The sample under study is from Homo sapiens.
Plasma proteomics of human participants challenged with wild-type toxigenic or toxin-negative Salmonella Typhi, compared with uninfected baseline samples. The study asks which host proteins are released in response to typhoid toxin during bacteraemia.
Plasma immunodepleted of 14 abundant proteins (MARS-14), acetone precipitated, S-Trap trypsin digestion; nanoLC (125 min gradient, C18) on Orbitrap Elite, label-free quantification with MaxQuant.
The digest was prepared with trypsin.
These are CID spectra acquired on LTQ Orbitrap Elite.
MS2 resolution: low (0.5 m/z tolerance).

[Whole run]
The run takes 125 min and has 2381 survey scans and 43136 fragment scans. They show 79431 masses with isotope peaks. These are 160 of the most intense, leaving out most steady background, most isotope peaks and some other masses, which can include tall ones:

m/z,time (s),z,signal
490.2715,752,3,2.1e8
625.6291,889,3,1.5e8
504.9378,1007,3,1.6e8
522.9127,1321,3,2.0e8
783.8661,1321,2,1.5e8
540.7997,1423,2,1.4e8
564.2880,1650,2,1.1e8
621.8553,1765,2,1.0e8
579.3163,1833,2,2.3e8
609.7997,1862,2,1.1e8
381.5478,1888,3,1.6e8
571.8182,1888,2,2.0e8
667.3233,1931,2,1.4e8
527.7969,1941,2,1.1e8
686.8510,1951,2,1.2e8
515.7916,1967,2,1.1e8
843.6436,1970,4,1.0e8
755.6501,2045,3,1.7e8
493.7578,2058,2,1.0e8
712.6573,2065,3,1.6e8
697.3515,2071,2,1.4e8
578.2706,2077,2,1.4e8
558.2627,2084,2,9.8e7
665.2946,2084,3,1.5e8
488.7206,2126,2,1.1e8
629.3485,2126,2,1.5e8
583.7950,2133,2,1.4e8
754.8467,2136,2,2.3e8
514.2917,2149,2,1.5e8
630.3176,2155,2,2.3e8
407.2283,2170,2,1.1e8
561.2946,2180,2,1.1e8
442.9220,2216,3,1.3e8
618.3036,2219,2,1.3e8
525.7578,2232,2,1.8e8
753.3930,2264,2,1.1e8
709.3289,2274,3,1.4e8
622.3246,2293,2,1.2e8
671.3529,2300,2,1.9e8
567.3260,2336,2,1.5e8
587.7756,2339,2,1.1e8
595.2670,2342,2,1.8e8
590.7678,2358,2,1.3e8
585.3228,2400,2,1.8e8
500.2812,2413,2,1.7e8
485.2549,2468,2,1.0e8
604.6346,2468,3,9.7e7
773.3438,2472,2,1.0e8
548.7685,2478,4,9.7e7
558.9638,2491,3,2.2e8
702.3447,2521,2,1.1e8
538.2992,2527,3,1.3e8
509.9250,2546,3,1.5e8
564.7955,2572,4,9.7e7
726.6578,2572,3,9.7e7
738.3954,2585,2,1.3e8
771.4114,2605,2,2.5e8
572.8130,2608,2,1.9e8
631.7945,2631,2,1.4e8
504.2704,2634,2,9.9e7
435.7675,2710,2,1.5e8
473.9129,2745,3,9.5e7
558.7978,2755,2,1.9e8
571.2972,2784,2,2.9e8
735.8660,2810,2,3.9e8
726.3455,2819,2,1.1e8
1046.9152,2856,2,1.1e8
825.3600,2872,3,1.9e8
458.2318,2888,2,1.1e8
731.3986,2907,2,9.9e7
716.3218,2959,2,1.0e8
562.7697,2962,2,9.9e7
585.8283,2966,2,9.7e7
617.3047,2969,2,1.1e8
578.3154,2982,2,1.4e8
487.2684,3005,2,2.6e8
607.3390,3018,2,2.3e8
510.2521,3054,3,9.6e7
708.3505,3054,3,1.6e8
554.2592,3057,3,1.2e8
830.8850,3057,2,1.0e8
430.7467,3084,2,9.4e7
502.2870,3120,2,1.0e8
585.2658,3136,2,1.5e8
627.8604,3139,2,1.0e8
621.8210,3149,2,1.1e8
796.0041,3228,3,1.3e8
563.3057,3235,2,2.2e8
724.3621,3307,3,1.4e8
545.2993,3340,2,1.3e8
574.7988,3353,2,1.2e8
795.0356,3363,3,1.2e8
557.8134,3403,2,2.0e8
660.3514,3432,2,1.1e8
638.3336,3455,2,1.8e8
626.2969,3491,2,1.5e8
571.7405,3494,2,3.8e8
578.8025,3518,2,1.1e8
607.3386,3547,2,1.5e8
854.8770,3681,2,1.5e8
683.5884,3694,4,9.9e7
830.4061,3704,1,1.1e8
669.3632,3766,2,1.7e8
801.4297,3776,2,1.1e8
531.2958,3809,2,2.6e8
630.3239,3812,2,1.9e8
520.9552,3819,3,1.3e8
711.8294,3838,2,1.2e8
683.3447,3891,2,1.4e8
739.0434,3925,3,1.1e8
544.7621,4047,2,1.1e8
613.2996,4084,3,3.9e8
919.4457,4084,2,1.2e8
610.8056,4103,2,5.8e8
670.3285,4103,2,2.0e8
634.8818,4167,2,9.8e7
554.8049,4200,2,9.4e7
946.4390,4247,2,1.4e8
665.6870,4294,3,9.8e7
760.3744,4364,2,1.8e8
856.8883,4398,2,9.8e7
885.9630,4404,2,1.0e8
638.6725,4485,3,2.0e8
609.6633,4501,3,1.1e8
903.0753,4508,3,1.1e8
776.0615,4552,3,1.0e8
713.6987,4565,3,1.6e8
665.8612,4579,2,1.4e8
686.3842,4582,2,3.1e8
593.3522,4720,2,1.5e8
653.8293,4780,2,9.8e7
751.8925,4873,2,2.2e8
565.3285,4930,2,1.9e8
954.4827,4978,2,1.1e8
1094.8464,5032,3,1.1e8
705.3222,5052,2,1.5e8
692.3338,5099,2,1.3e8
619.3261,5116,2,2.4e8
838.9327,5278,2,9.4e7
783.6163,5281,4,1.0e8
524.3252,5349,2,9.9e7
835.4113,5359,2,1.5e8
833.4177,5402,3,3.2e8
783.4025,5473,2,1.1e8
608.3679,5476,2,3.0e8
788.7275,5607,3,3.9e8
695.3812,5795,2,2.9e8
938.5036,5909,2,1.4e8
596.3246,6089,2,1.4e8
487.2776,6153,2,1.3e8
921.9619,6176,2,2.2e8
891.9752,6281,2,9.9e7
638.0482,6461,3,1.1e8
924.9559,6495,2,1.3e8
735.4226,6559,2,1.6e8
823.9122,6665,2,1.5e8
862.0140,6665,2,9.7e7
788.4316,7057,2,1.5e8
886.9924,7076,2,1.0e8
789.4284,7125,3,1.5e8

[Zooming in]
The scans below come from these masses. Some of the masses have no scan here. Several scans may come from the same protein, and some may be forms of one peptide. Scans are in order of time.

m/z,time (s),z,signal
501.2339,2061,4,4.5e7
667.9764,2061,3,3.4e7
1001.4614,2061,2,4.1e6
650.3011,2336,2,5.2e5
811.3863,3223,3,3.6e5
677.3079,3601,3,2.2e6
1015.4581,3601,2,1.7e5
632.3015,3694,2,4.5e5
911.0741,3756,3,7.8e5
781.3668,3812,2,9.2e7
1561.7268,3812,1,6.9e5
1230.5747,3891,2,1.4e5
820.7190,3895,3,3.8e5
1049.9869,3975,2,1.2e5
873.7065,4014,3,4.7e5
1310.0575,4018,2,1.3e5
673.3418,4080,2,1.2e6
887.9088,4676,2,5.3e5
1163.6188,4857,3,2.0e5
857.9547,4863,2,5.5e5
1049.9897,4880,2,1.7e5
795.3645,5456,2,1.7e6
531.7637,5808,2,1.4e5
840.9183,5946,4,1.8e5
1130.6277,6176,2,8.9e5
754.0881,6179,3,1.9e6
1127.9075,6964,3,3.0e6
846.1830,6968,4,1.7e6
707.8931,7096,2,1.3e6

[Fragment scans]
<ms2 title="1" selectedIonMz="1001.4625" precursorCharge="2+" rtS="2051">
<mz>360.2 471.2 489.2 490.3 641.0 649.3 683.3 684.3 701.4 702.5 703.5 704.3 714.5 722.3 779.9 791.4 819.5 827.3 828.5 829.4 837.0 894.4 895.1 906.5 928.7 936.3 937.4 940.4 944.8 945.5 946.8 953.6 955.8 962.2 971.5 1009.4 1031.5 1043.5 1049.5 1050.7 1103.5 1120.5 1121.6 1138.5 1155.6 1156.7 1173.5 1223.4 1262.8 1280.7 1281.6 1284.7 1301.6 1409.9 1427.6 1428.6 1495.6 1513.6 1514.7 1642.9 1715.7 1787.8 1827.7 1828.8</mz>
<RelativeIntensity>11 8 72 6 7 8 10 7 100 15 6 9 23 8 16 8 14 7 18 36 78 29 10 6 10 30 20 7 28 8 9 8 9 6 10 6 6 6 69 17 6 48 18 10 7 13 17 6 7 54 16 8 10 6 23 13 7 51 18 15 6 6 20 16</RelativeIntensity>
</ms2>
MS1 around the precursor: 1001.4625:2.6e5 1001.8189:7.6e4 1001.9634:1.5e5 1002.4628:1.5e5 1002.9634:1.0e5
ID: ITDNMFC(cam)AGYKPDEGKR
ID confidence: very strong
Peaks accounted for: y3 (360.2) | y4-H2O (471.2) | y4 (489.2) | y4 13C (490.3) | y11++ (641.0) | y6-H2O (683.3) | y6 (701.4) | y6 13C (702.5) | b6-H2O (704.3) | y12++ (714.5) | b6 (722.3) | y13++ (779.9) | y7 (829.4) | y14++ (837.0) | y15++ (894.4) | y16++ (944.8) | b8 (953.6) | y9-H2O (1031.5) | y9 (1049.5) | y9 13C (1050.7) | y10-NH3 (1103.5) | y10 (1120.5) | y10 13C (1121.6) | b10-H2O (1155.6) | b10 (1173.5) | y11 (1280.7) | y11 13C (1281.6) | b11 (1301.6) | y12 (1427.6) | y12 13C (1428.6) | b13-H2O (1495.6) | b13 (1513.6) | b13 13C (1514.7) | y15 (1787.8) | b16 (1827.7) | b16 13C (1828.8)

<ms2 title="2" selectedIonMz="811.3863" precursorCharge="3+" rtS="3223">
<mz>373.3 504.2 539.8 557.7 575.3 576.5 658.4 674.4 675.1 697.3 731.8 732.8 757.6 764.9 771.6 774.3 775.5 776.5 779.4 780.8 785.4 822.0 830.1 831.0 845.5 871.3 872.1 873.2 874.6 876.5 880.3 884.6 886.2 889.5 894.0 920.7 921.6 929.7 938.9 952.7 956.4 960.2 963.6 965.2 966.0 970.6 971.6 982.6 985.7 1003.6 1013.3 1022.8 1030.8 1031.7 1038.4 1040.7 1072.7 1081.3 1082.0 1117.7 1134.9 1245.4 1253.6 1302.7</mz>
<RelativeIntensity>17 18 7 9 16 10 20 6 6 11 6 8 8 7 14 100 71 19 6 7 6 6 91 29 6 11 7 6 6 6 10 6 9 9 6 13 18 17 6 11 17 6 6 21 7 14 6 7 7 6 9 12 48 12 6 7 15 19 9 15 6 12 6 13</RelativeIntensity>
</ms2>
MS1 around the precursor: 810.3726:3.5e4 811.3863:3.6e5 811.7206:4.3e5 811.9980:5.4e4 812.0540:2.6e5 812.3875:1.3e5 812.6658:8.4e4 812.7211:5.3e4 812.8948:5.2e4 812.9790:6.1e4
ID: RQEC(cam)SIPVC(cam)GQDQVTVAMTPR
ID confidence: very strong
Peaks accounted for: y3 (373.3) | y4 (504.2) | y5 (575.3) | b11++ (658.4) | y6 (674.4) | b6 (774.3) | y7 (775.5) | y7 13C (776.5) | y15++ (830.1) | y8 (874.6) | b15++ (880.3) | b16++ (929.7) | b17++ (965.2) | b8 (970.6) | b8 13C (971.6) | b18++ (1030.8) | b19++ (1081.3) | y10 (1117.7) | y12 (1302.7)

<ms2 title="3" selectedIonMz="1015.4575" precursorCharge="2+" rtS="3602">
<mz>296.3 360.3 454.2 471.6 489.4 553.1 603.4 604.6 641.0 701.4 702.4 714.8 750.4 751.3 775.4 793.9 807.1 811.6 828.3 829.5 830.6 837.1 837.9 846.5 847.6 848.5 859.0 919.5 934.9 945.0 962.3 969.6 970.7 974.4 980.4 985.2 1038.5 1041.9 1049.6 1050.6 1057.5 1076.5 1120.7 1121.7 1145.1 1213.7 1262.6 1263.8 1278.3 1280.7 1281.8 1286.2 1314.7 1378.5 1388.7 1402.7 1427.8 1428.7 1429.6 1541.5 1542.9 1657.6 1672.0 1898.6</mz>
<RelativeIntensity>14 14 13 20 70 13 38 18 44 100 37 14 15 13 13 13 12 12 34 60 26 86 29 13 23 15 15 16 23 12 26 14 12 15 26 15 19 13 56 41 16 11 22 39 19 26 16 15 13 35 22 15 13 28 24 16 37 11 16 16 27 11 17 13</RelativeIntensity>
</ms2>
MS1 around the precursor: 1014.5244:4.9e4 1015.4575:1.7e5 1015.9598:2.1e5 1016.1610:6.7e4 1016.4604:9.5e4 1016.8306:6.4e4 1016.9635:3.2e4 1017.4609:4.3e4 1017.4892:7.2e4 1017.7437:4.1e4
Against scan 1, the neutral mass is about 27.99 Da heavier. Shared peaks include that scan's y7, y9, y10, y11, y11++, y12, y14++ and y16++. Shifted by that mass: that scan's b6 to 750.4.
ID: (fo)-ITDNMFC(cam)AGYKPDEGKR
ID confidence: strong
Peaks accounted for: y3 (360.3) | b4-H2O (454.2) | y4 (489.4) | b5 (603.4) | b5 13C (604.6) | y11++ (641.0) | y6 (701.4) | y6 13C (702.4) | b6 (750.4) | y7-H2O (811.6) | y7 (829.5) | y7 13C (830.6) | y14++ (837.1) | y16++ (945.0) | b9 (1038.5) | y9 (1049.6) | y9 13C (1050.6) | y10 (1120.7) | y11-H2O (1262.6) | y11-H2O 13C (1263.8) | y11 (1280.7) | y11 13C (1281.8) | y12 (1427.8) | y12 13C (1428.7)

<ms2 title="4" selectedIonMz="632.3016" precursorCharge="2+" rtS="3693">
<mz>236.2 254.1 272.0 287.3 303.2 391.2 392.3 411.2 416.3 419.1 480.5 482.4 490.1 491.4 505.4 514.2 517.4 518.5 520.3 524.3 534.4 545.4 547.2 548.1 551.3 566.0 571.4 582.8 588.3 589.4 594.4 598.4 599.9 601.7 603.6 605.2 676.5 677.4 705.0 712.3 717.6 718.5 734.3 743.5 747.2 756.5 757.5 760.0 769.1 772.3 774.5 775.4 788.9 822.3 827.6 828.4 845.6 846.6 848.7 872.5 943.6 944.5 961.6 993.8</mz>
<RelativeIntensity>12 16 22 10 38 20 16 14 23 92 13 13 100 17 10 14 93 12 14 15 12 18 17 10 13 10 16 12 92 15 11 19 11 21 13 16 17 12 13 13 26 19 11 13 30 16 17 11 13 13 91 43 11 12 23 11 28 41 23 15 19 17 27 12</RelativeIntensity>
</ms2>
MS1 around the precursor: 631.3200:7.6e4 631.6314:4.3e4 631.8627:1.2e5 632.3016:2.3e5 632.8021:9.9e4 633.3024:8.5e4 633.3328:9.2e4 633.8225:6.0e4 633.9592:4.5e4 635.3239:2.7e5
ID: (fo)-ENFAGEATLQR
ID confidence: strong
Peaks accounted for: b2-H2O (254.1) | b2 (272.0) | y2 (303.2) | a3 (391.2) | y3 (416.3) | b3 (419.1) | b4 (490.1) | y4 (517.4) | y4 13C (518.5) | b5 (547.2) | y5 (588.3) | y5 13C (589.4) | y6 (717.6) | y7 (774.5) | y7 13C (775.4) | y8 (845.6) | b9 (961.6)

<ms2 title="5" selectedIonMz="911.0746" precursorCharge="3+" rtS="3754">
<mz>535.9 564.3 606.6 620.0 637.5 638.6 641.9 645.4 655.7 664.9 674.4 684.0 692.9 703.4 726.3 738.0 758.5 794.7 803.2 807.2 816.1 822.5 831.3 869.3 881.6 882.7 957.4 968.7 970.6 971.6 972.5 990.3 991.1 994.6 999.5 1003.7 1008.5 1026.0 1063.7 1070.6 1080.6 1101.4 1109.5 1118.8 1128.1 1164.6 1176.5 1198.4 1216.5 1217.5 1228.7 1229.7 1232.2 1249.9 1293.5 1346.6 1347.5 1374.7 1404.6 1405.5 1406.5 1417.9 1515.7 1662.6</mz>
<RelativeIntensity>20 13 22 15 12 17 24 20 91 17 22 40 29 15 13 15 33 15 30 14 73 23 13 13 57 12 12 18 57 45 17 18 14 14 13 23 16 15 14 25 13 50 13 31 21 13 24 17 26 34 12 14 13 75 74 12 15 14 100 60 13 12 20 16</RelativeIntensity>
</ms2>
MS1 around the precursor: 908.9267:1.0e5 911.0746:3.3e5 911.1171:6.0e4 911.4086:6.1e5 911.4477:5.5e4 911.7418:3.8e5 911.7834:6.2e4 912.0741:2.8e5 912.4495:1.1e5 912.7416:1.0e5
ID: KGISTSAASPAVGTVGMDMDEDDDFSK
ID confidence: very strong
Peaks accounted for: b12++ (535.9) | b13++ (564.3) | b7 (645.4) | y11++ (674.4) | b16-H2O++ (684.0) | b16++ (692.9) | y6 (726.3) | b17++ (758.5) | y14++ (803.2) | b18-H2O++ (807.2) | b18++ (816.1) | y15-H2O++ (822.5) | y15++ (831.3) | b19++ (881.6) | y8 (970.6) | b21-H2O++ (994.6) | y19-H2O++ (999.5) | b21++ (1003.7) | y19++ (1008.5) | b12 (1070.6) | y9 (1101.4) | b23++ (1118.8) | y23-H2O++ (1164.6) | y10 (1216.5) | y24++ (1217.5) | b14 (1228.7) | b25++ (1249.9) | b26++ (1293.5) | y11 (1347.5) | y12 (1404.6) | y12 13C (1405.5) | b17 (1515.7)

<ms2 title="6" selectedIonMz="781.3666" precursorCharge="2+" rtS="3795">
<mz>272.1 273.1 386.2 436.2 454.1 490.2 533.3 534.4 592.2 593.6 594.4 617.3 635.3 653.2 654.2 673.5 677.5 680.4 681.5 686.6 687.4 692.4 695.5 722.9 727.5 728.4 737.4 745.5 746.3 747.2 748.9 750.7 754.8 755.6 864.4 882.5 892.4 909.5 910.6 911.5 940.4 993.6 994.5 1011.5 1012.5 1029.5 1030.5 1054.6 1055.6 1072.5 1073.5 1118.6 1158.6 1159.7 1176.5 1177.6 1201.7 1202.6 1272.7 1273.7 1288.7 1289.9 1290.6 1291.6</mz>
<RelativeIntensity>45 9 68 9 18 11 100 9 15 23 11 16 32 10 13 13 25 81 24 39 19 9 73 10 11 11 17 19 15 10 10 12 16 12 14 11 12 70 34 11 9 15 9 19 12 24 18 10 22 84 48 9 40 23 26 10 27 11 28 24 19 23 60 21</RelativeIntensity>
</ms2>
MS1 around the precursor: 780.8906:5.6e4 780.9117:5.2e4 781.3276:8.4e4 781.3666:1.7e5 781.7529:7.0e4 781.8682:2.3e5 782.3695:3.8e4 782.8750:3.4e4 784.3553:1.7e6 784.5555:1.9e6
ID: TATSEYQTFFNPR
ID confidence: very strong
Peaks accounted for: y2 (272.1) | y3 (386.2) | b5 (490.2) | y4 (533.3) | y4 13C (534.4) | b6-H2O (635.3) | b6 (653.2) | y5 (680.4) | y5 13C (681.5) | y11++ (695.5) | b8-H2O (864.4) | b8 (882.5) | y7-NH3 (892.4) | y7 (909.5) | y7 13C (910.6) | b9-H2O (1011.5) | b9-H2O 13C (1012.5) | b9 (1029.5) | b9 13C (1030.5) | y8-H2O (1054.6) | y8 (1072.5) | y8 13C (1073.5) | b10-H2O (1158.6) | b10-H2O 13C (1159.7) | b10 (1176.5) | b10 13C (1177.6) | y9 (1201.7) | y9 13C (1202.6) | y10 (1288.7) | b11 (1290.6) | b11 13C (1291.6)

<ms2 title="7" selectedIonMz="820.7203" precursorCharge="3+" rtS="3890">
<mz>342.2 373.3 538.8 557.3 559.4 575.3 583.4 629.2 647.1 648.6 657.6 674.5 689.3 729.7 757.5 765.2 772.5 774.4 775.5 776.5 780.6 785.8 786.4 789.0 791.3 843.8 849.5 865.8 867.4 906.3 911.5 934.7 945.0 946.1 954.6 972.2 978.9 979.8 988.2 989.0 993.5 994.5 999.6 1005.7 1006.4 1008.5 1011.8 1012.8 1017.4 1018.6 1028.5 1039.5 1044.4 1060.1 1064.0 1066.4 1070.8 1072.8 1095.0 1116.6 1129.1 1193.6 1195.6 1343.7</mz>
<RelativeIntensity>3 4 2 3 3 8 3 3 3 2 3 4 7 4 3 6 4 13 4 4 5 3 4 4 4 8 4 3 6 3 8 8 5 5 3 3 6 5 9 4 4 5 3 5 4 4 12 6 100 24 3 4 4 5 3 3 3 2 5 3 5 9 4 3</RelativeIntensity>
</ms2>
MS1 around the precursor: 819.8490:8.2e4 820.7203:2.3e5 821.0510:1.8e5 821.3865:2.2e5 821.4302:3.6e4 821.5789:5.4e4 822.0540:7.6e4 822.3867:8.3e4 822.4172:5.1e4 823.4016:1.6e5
ID: (fo)-RQEC(cam)SIPVC(cam)GQDQVTVAMTPR
ID confidence: very weak
Peaks accounted for: y3 (373.3) | y5-H2O (557.3) | y10++ (559.4) | y5 (575.3) | y6 (674.5) | b5 (689.3) | a6 (774.4) | b16-H2O++ (934.7) | b18++ (1044.4) | b19++ (1095.0) | b11 (1343.7)

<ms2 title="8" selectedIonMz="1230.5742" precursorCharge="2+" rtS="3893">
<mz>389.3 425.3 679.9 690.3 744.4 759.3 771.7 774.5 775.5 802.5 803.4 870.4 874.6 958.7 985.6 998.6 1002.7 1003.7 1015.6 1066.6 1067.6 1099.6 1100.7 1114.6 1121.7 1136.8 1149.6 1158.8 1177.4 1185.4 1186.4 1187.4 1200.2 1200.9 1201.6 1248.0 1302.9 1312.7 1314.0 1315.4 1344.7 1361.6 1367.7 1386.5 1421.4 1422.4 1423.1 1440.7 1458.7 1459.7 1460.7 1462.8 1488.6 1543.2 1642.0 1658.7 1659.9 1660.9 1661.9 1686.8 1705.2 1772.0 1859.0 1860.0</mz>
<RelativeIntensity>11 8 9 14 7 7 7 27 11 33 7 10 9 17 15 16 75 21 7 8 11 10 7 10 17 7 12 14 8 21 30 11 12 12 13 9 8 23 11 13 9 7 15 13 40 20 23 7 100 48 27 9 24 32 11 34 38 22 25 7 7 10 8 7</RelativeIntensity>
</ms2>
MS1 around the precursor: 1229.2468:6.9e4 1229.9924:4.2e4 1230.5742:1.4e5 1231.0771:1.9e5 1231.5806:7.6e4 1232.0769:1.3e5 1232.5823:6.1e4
ID: (fo)-RQEC(cam)SIPVC(cam)GQDQVTVAMTPR
ID confidence: very weak
Peaks accounted for: b3-NH3 (425.3) | a6 (774.5) | b6 (802.5) | b6 13C (803.4) | y8 (874.6) | y9-NH3 (985.6) | b8 (998.6) | y9 (1002.7) | y9 13C (1003.7) | y10-H2O (1099.6) | b9 (1158.8) | y12 (1302.9) | b12-H2O (1440.7) | b12 (1458.7) | b12 13C (1459.7) | y13 (1462.8) | y15 (1658.7) | y15 13C (1659.9) | y16 (1772.0) | y17 (1859.0) | y17 13C (1860.0)

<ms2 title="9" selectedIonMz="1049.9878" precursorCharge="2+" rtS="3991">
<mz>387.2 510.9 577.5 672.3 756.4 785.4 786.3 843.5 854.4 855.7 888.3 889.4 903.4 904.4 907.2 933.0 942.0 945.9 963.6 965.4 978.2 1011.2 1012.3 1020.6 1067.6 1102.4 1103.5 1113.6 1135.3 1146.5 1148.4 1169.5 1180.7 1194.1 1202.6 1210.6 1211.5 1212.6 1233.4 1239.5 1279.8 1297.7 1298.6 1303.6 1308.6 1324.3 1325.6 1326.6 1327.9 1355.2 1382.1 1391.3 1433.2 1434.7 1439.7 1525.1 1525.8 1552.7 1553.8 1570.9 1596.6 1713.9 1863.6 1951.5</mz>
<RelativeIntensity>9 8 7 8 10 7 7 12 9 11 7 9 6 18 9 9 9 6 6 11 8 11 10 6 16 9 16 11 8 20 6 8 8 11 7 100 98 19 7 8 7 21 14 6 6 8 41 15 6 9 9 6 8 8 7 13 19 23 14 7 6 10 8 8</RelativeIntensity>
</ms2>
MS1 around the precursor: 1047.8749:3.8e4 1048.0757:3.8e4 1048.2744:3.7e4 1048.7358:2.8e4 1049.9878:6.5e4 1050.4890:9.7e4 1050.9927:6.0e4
ID: no reliable match

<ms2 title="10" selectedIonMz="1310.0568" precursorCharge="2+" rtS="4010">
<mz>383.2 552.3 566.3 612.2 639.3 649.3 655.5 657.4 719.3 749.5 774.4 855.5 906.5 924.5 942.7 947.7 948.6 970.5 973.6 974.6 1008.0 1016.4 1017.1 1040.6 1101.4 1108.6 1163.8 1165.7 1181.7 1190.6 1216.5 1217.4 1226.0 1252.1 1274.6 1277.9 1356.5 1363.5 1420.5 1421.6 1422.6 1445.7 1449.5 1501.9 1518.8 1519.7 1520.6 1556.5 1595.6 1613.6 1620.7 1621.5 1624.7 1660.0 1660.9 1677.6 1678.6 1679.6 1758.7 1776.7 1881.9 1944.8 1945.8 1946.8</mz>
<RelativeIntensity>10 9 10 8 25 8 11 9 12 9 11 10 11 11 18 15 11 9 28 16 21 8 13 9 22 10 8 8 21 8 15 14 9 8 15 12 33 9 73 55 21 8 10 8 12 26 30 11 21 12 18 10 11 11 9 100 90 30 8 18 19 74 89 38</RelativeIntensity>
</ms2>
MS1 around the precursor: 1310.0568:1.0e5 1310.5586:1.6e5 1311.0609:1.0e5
Compared with scan 5, this peptide measures about 112.10 Da lighter. Recurring here: that scan's y8, y9 and y10.
ID: GISTSAASPAVGTVGM(ox)DMDEDDDFSK
ID confidence: very strong
Peaks accounted for: b8-H2O (657.4) | y7 (855.5) | b11-H2O or y17++ (924.5) | b11 (942.7) | y8 (970.5) | y19++ (1016.4) | y9 (1101.4) | b14-H2O or y23++ (1181.7) | y10 (1216.5) | y11 (1363.5) | y12 (1420.5) | y12 13C (1421.6) | b17 (1518.8) | y13 (1519.7) | y13 13C (1520.6) | y14 (1620.7) | y14 13C (1621.5) | y15 (1677.6) | y15 13C (1678.6) | y16-H2O (1758.7) | y16 (1776.7) | y18 (1944.8) | y18 13C (1945.8)

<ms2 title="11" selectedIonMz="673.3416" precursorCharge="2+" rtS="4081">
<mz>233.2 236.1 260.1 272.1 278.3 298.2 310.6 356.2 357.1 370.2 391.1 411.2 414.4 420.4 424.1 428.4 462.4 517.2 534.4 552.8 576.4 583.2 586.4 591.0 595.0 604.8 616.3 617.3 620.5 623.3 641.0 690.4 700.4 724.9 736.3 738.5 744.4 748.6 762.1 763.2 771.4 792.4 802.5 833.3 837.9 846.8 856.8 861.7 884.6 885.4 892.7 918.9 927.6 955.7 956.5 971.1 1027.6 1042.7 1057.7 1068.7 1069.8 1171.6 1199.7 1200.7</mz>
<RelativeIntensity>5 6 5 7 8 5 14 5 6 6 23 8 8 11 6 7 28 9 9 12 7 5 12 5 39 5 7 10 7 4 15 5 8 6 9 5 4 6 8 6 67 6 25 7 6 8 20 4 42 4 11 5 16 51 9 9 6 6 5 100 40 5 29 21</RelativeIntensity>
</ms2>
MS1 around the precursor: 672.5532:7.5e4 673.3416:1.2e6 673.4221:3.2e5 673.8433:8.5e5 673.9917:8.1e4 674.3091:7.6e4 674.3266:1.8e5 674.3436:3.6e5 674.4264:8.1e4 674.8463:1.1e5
ID: (fo)-ENLDRDIALMK
ID confidence: strong
Peaks accounted for: b2 (272.1) | y2 (278.3) | y3 (391.1) | y4 (462.4) | y10++ (595.0) | y6 (690.4) | b6 (771.4) | y7 (846.8) | b7 (884.6) | b7 13C (885.4) | a8 (927.6) | b8 (955.7) | b8 13C (956.5) | y9-NH3 (1057.7) | b9 (1068.7) | b9 13C (1069.8) | b10 (1199.7) | b10 13C (1200.7)

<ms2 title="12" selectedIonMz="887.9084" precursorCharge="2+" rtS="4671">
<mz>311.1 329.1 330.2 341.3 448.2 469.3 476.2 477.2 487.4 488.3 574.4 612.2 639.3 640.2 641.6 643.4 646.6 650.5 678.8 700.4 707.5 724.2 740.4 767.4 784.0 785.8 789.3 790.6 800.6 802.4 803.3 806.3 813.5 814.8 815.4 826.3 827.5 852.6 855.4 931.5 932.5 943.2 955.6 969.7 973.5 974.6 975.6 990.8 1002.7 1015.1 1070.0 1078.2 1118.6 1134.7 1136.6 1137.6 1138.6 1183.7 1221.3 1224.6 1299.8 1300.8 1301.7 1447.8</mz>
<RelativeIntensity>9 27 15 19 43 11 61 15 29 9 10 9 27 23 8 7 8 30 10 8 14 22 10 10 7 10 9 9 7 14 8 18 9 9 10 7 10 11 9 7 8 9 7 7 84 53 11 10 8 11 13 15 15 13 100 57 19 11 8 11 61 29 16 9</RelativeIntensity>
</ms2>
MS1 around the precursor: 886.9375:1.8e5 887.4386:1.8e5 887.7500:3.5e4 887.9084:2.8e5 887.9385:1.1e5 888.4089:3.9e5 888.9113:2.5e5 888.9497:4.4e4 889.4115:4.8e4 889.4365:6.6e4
ID: (fo)-WNFYYSPQSSPDKK
ID confidence: strong
Peaks accounted for: b2-H2O (311.1) | b2 (329.1) | a3 (448.2) | y4-H2O (469.3) | b3 (476.2) | b3 13C (477.2) | y4 (487.4) | y4 13C (488.3) | y5 (574.4) | b4 (639.3) | y6-H2O (643.4) | y11++ (650.5) | y7 (789.3) | b5 (802.4) | b5 13C (803.3) | y9-H2O (955.6) | y9 (973.5) | y9 13C (974.6) | y10 (1136.6) | y10 13C (1137.6) | y11 (1299.8) | y11 13C (1300.8)

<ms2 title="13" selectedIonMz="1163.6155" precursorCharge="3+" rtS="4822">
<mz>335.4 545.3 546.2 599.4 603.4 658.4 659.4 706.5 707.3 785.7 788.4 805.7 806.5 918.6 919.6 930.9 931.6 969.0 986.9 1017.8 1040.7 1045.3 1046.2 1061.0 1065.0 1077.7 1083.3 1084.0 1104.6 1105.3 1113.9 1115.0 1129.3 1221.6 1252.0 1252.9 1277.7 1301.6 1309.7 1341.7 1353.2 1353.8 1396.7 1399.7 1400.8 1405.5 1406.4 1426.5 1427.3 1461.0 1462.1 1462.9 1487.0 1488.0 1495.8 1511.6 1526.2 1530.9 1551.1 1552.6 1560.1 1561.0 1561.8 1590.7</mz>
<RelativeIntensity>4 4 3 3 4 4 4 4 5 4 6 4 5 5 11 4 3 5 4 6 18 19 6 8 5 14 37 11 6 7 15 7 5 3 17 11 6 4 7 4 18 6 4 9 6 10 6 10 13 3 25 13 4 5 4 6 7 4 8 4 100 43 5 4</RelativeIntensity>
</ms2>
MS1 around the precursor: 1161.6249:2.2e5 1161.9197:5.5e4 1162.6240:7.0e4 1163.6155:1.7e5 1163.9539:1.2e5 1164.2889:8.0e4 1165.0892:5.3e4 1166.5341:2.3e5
ID: LKKPVAFSDYIHPVC(cam)LPDRETAASLLQ(deam)AGYK
ID confidence: moderate
Runners-up: LKKPVAFSDYIHPVC(cam)LPDR(cit)ETAASLLQAGYK [very weak]
These differ only in where the modification sits.
Peaks accounted for under the best match: y28+++ (1040.7) | y19++ (1045.3) | y29+++ (1083.3) | y20++ (1113.9) | y22++ (1252.0) | y23++ (1309.7) | y24++ (1353.2) | b12 (1399.7) | b12 13C (1400.8) | b25++ (1405.5) | y25++ (1426.5) | y26++ or b26++ (1462.1) | b27++ (1526.2) | y28++ (1560.1)

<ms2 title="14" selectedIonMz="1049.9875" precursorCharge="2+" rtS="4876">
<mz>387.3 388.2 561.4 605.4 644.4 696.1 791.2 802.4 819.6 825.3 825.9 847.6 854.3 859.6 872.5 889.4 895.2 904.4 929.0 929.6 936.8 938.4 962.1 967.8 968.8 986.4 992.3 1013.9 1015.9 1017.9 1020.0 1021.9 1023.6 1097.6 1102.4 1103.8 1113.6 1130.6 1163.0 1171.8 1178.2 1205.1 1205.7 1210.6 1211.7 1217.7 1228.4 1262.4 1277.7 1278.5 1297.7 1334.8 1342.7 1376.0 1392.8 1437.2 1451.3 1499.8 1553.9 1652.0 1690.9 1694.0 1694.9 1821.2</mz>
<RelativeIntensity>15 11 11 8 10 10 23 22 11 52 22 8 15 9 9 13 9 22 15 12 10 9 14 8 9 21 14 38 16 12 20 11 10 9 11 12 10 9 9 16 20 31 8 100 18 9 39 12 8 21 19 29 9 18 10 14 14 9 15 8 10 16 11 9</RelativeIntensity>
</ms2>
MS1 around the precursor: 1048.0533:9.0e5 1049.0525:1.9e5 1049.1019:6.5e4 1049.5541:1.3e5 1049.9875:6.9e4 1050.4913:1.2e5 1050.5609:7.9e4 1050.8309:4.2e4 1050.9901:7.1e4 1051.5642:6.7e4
ID: (fo)-SEGSSVNLSPPLEQC(cam)VPDR
ID confidence: very weak
Peaks accounted for: y3 (387.3) | b8 (802.4) | b9 (889.4) | b10 (986.4) | y9 (1113.6) | y10 (1210.6) | y10 13C (1211.7) | y11 (1297.7)

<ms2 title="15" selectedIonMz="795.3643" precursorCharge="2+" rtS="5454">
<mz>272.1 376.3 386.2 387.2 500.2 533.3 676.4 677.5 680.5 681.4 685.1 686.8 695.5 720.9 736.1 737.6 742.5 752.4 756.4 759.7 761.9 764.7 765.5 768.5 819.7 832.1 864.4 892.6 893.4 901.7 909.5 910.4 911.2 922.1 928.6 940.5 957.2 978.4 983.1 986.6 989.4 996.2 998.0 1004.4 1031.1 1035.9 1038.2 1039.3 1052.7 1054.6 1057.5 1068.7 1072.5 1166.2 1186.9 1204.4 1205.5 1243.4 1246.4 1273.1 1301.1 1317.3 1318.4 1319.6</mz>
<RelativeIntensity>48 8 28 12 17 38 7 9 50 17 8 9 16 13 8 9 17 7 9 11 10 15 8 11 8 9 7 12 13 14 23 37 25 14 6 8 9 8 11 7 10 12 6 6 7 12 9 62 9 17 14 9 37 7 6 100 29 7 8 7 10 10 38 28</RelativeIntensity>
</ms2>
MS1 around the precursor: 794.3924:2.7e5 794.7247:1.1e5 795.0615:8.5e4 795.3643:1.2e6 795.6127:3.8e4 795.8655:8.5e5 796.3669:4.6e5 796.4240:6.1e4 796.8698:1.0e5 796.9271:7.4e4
Against scan 6, this peptide measures about 28.00 Da heavier. Shared peaks include that scan's y2, y3, y4, y5, y7, y8 and y11++. Moved by the same mass: that scan's b8 to 910.4, b9 to 1057.5, b10 to 1204.4, b11 to 1318.4.
ID: (fo)-TATSEYQTFFNPR
ID confidence: strong
Peaks accounted for: y2 (272.1) | y3 (386.2) | b5-H2O (500.2) | y4 (533.3) | y5 (680.5) | y5 13C (681.4) | y11++ (695.5) | b8-NH3 (893.4) | y7 (909.5) | b8 (910.4) | b8 13C (911.2) | b9-H2O (1039.3) | b9 (1057.5) | y8 (1072.5) | b10 (1204.4) | b10 13C (1205.5) | b11 (1318.4) | b11 13C (1319.6)

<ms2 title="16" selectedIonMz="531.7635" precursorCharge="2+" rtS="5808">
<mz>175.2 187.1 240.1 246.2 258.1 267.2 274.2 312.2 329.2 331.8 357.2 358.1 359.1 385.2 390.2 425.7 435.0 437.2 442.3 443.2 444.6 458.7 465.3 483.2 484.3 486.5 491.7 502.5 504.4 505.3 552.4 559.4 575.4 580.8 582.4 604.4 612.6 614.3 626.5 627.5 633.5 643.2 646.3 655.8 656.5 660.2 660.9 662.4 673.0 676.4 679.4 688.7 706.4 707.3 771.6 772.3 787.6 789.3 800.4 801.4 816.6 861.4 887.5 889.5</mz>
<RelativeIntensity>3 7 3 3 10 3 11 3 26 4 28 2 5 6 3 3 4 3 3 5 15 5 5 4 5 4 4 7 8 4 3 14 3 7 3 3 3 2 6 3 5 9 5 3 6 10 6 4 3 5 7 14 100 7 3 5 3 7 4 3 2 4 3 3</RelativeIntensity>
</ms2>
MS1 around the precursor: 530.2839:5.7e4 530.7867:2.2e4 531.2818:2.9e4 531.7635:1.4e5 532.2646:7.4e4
ID: (fo)-DNVFDGLVR
ID confidence: strong
Peaks accounted for: y1 (175.2) | b2-H2O (240.1) | b2 (258.1) | y2 (274.2) | a3 (329.2) | b3 (357.2) | b3 13C (358.1) | y4 (444.6) | b4 (504.4) | y5 (559.4) | b6 (676.4) | y6 (706.4) | y6 13C (707.3) | b7-NH3 (772.3) | b7 (789.3)

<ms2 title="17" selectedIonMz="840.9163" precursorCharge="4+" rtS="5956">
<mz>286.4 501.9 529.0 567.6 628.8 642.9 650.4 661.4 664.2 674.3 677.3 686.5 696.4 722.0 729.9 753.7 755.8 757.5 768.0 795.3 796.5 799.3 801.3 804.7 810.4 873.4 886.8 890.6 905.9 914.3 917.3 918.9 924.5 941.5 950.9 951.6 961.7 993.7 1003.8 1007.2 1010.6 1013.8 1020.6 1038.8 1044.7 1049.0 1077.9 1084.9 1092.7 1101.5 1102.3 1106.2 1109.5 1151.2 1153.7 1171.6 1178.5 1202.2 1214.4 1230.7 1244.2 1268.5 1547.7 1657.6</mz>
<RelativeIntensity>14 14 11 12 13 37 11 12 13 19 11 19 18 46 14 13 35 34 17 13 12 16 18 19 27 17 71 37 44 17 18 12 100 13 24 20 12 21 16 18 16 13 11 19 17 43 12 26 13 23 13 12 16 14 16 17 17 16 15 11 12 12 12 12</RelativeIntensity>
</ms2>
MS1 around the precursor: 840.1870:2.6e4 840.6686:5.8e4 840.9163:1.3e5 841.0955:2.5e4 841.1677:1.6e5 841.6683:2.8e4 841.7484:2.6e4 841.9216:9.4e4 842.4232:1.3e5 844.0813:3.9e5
ID: ESDEETQIKVN(deam)WEEEAASGLLTSLKDNVPK
ID confidence: weak
Runners-up: ESDEETQIKVNWEEEAASGLLTSLKDNVPK isolated at M+1 [very weak]
Peaks accounted for under the best match: y12++ (642.9) | y13++ (686.5) | y14++ (722.0) | y15++ (757.5) | y21+++ (768.0) | b13++ or y7-H2O (795.3) | b7-H2O (801.3) | y17++ (886.8) | b8-H2O (914.3) | b15++ (924.5) | y18++ or b16-H2O++ (950.9) | y28+++ (1049.0) | y20-H2O++ (1092.7) | y20++ (1101.5) | y21++ (1151.2) | b21-H2O++ (1171.6)

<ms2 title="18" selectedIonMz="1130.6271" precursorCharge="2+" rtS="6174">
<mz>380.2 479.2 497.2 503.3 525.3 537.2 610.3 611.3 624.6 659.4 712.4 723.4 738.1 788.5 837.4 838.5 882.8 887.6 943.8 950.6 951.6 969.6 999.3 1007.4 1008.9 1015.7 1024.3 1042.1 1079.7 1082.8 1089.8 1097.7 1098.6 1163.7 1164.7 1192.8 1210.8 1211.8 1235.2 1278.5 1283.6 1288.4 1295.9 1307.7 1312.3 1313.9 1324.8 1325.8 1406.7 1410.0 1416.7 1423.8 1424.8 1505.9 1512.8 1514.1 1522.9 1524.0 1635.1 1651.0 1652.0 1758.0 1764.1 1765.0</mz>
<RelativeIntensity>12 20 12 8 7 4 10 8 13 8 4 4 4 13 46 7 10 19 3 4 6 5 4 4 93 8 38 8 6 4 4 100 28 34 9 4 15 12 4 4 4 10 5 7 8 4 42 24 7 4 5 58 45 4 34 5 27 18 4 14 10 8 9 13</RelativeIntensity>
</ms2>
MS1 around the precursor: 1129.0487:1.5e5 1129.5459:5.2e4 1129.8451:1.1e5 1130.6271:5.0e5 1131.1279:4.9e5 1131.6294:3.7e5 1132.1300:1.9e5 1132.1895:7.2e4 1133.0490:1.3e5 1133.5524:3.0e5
ID: (fo)-GQPSVLQVVNLPIVERPVC(cam)K
ID confidence: strong
Peaks accounted for: b4-H2O (380.2) | b5-H2O (479.2) | b5 (497.2) | y4 (503.3) | b6 (610.3) | y5 (659.4) | y12++ (712.4) | y6 (788.5) | b8 (837.4) | b8 13C (838.5) | y15++ (882.8) | y7 (887.6) | y18++ (1024.3) | y9 (1097.7) | y9 13C (1098.6) | b11 (1163.7) | b11 13C (1164.7) | y10-H2O (1192.8) | y10 (1210.8) | y10 13C (1211.8) | y11-NH3 (1307.7) | y11 (1324.8) | y11 13C (1325.8) | y12-NH3 (1406.7) | y12 (1423.8) | y12 13C (1424.8) | y13-NH3 (1505.9) | y13 (1522.9) | y13 13C (1524.0) | y14 (1651.0) | y14 13C (1652.0) | b16 (1758.0) | y15 (1764.1)

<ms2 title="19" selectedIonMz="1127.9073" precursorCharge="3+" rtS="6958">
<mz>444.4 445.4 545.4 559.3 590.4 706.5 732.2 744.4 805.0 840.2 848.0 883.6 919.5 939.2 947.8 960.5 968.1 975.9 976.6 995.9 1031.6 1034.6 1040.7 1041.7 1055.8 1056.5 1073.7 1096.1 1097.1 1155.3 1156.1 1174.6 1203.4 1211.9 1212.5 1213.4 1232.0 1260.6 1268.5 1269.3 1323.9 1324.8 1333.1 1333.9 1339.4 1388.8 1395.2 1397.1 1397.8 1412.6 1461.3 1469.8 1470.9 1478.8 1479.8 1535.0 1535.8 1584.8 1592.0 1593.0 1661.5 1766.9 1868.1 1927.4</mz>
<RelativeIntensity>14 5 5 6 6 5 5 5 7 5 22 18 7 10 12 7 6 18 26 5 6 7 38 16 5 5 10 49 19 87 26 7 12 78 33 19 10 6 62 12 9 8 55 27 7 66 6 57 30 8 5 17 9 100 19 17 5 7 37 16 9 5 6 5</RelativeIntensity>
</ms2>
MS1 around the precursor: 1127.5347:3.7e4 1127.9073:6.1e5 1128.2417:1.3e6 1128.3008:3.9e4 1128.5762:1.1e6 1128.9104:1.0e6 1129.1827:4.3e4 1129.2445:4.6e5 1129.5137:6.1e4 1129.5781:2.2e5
Relative to scan 16, the neutral mass is about 2319.19 Da heavier. The peaks in common include that scan's y4, y5 and y6.
ID: AQNLYQELLTQEGQASFQGLKDNVFDGLVR
ID confidence: very strong
Peaks accounted for: y4 (444.4) | y4 13C (445.4) | y5 (559.3) | b5 (590.4) | y6 (706.5) | y15++ (848.0) | y16++ (883.6) | y8 (919.5) | y17++ (947.8) | b8 (960.5) | y18++ (975.9) | y19-H2O++ (1031.6) | y9 (1034.6) | y19++ (1040.7) | b9-NH3 (1056.5) | b9 (1073.7) | y21++ (1155.3) | y22++ (1211.9) | b22++ (1232.0) | y23++ (1268.5) | y24-H2O++ (1323.9) | y24++ (1333.1) | y25++ (1397.1) | b25++ (1412.6) | y27++ (1535.0) | y28++ (1592.0)

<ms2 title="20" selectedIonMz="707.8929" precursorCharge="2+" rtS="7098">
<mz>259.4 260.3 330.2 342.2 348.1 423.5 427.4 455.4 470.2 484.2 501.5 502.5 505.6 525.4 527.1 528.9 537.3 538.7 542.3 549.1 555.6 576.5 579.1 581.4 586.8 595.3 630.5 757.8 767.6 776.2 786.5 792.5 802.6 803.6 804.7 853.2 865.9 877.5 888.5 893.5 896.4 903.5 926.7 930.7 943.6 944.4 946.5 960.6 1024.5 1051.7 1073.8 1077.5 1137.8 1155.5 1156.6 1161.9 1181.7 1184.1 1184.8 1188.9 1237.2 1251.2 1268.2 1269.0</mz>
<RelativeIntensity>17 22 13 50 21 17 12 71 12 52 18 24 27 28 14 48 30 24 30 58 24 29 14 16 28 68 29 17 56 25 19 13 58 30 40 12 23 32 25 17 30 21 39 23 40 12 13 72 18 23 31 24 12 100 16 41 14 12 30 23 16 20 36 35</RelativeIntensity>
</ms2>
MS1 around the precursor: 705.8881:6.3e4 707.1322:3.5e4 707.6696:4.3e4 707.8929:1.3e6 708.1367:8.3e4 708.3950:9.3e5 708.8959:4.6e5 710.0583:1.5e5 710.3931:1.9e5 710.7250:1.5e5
ID: (fo)-IAELSATAQEIIK
ID confidence: strong
Peaks accounted for: y2 (260.3) | b3 (342.2) | a4 (427.4) | b4 (455.4) | y4 (502.5) | y10++ (537.3) | b5 (542.3) | y5 (630.5) | y7 (802.6) | y7 13C (803.6) | y9 (960.6) | b10-H2O (1024.5) | y10 (1073.8) | b11-H2O (1137.8) | b11 (1155.5) | b11 13C (1156.6) | b12 (1269.0)

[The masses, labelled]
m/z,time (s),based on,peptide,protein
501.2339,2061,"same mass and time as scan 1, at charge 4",ITDNMFC(cam)AGYKPDEGKR,F2
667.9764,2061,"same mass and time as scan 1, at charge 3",ITDNMFC(cam)AGYKPDEGKR,F2
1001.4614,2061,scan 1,ITDNMFC(cam)AGYKPDEGKR,F2
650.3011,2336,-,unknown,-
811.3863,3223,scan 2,RQEC(cam)SIPVC(cam)GQDQVTVAMTPR,F2
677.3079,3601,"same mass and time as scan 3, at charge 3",(fo)-ITDNMFC(cam)AGYKPDEGKR,F2
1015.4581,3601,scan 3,(fo)-ITDNMFC(cam)AGYKPDEGKR,F2
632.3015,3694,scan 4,(fo)-ENFAGEATLQR,APOB
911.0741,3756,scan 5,KGISTSAASPAVGTVGMDMDEDDDFSK,APOB
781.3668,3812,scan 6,TATSEYQTFFNPR,F2
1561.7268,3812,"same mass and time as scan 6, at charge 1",TATSEYQTFFNPR,F2
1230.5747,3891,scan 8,(fo)-RQEC(cam)SIPVC(cam)GQDQVTVAMTPR (only a guess),"F2, if the peptide is right"
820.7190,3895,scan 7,(fo)-RQEC(cam)SIPVC(cam)GQDQVTVAMTPR (only a guess),"F2, if the peptide is right"
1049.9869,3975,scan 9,unknown,-
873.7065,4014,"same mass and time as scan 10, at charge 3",GISTSAASPAVGTVGM(ox)DMDEDDDFSK,APOB
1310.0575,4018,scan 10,GISTSAASPAVGTVGM(ox)DMDEDDDFSK,APOB
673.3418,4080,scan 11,(fo)-ENLDRDIALMK,F2
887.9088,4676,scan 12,(fo)-WNFYYSPQSSPDKK,APOB
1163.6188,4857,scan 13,LKKPVAFSDYIHPVC(cam)LPDRETAASLLQ(deam)AGYK (uncertain),"F2, if the peptide is right"
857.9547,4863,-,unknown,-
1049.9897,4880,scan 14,(fo)-SEGSSVNLSPPLEQC(cam)VPDR (only a guess),"F2, if the peptide is right"
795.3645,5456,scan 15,(fo)-TATSEYQTFFNPR,F2
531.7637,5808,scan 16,(fo)-DNVFDGLVR,APOB
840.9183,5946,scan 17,ESDEETQIKVN(deam)WEEEAASGLLTSLKDNVPK (modification uncertain),APOB
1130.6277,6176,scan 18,(fo)-GQPSVLQVVNLPIVERPVC(cam)K,F2
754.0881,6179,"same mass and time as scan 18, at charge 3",(fo)-GQPSVLQVVNLPIVERPVC(cam)K,F2
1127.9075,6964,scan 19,AQNLYQELLTQEGQASFQGLKDNVFDGLVR,APOB
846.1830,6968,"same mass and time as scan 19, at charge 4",AQNLYQELLTQEGQASFQGLKDNVFDGLVR,APOB
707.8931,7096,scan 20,(fo)-IAELSATAQEIIK,APOB

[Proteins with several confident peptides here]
- Scans 1, 2, 3, 6, 11, 15 and 18: 5 peptides of Prothrombin (F2, P00734). These scans cover residues 178-198, 315-327, 457-467, 518-537 and 544-560 of its 622 residues. Scans 7, 8, 13 and 14 may belong here too.
- Scans 4, 5, 10, 12, 16, 17, 19 and 20: 8 peptides of Apolipoprotein B-100 (APOB, P04114). These scans cover residues 3548-3558, 3995-4035, 4047-4076, 4148-4177 and 4466-4478 of its 4563 residues.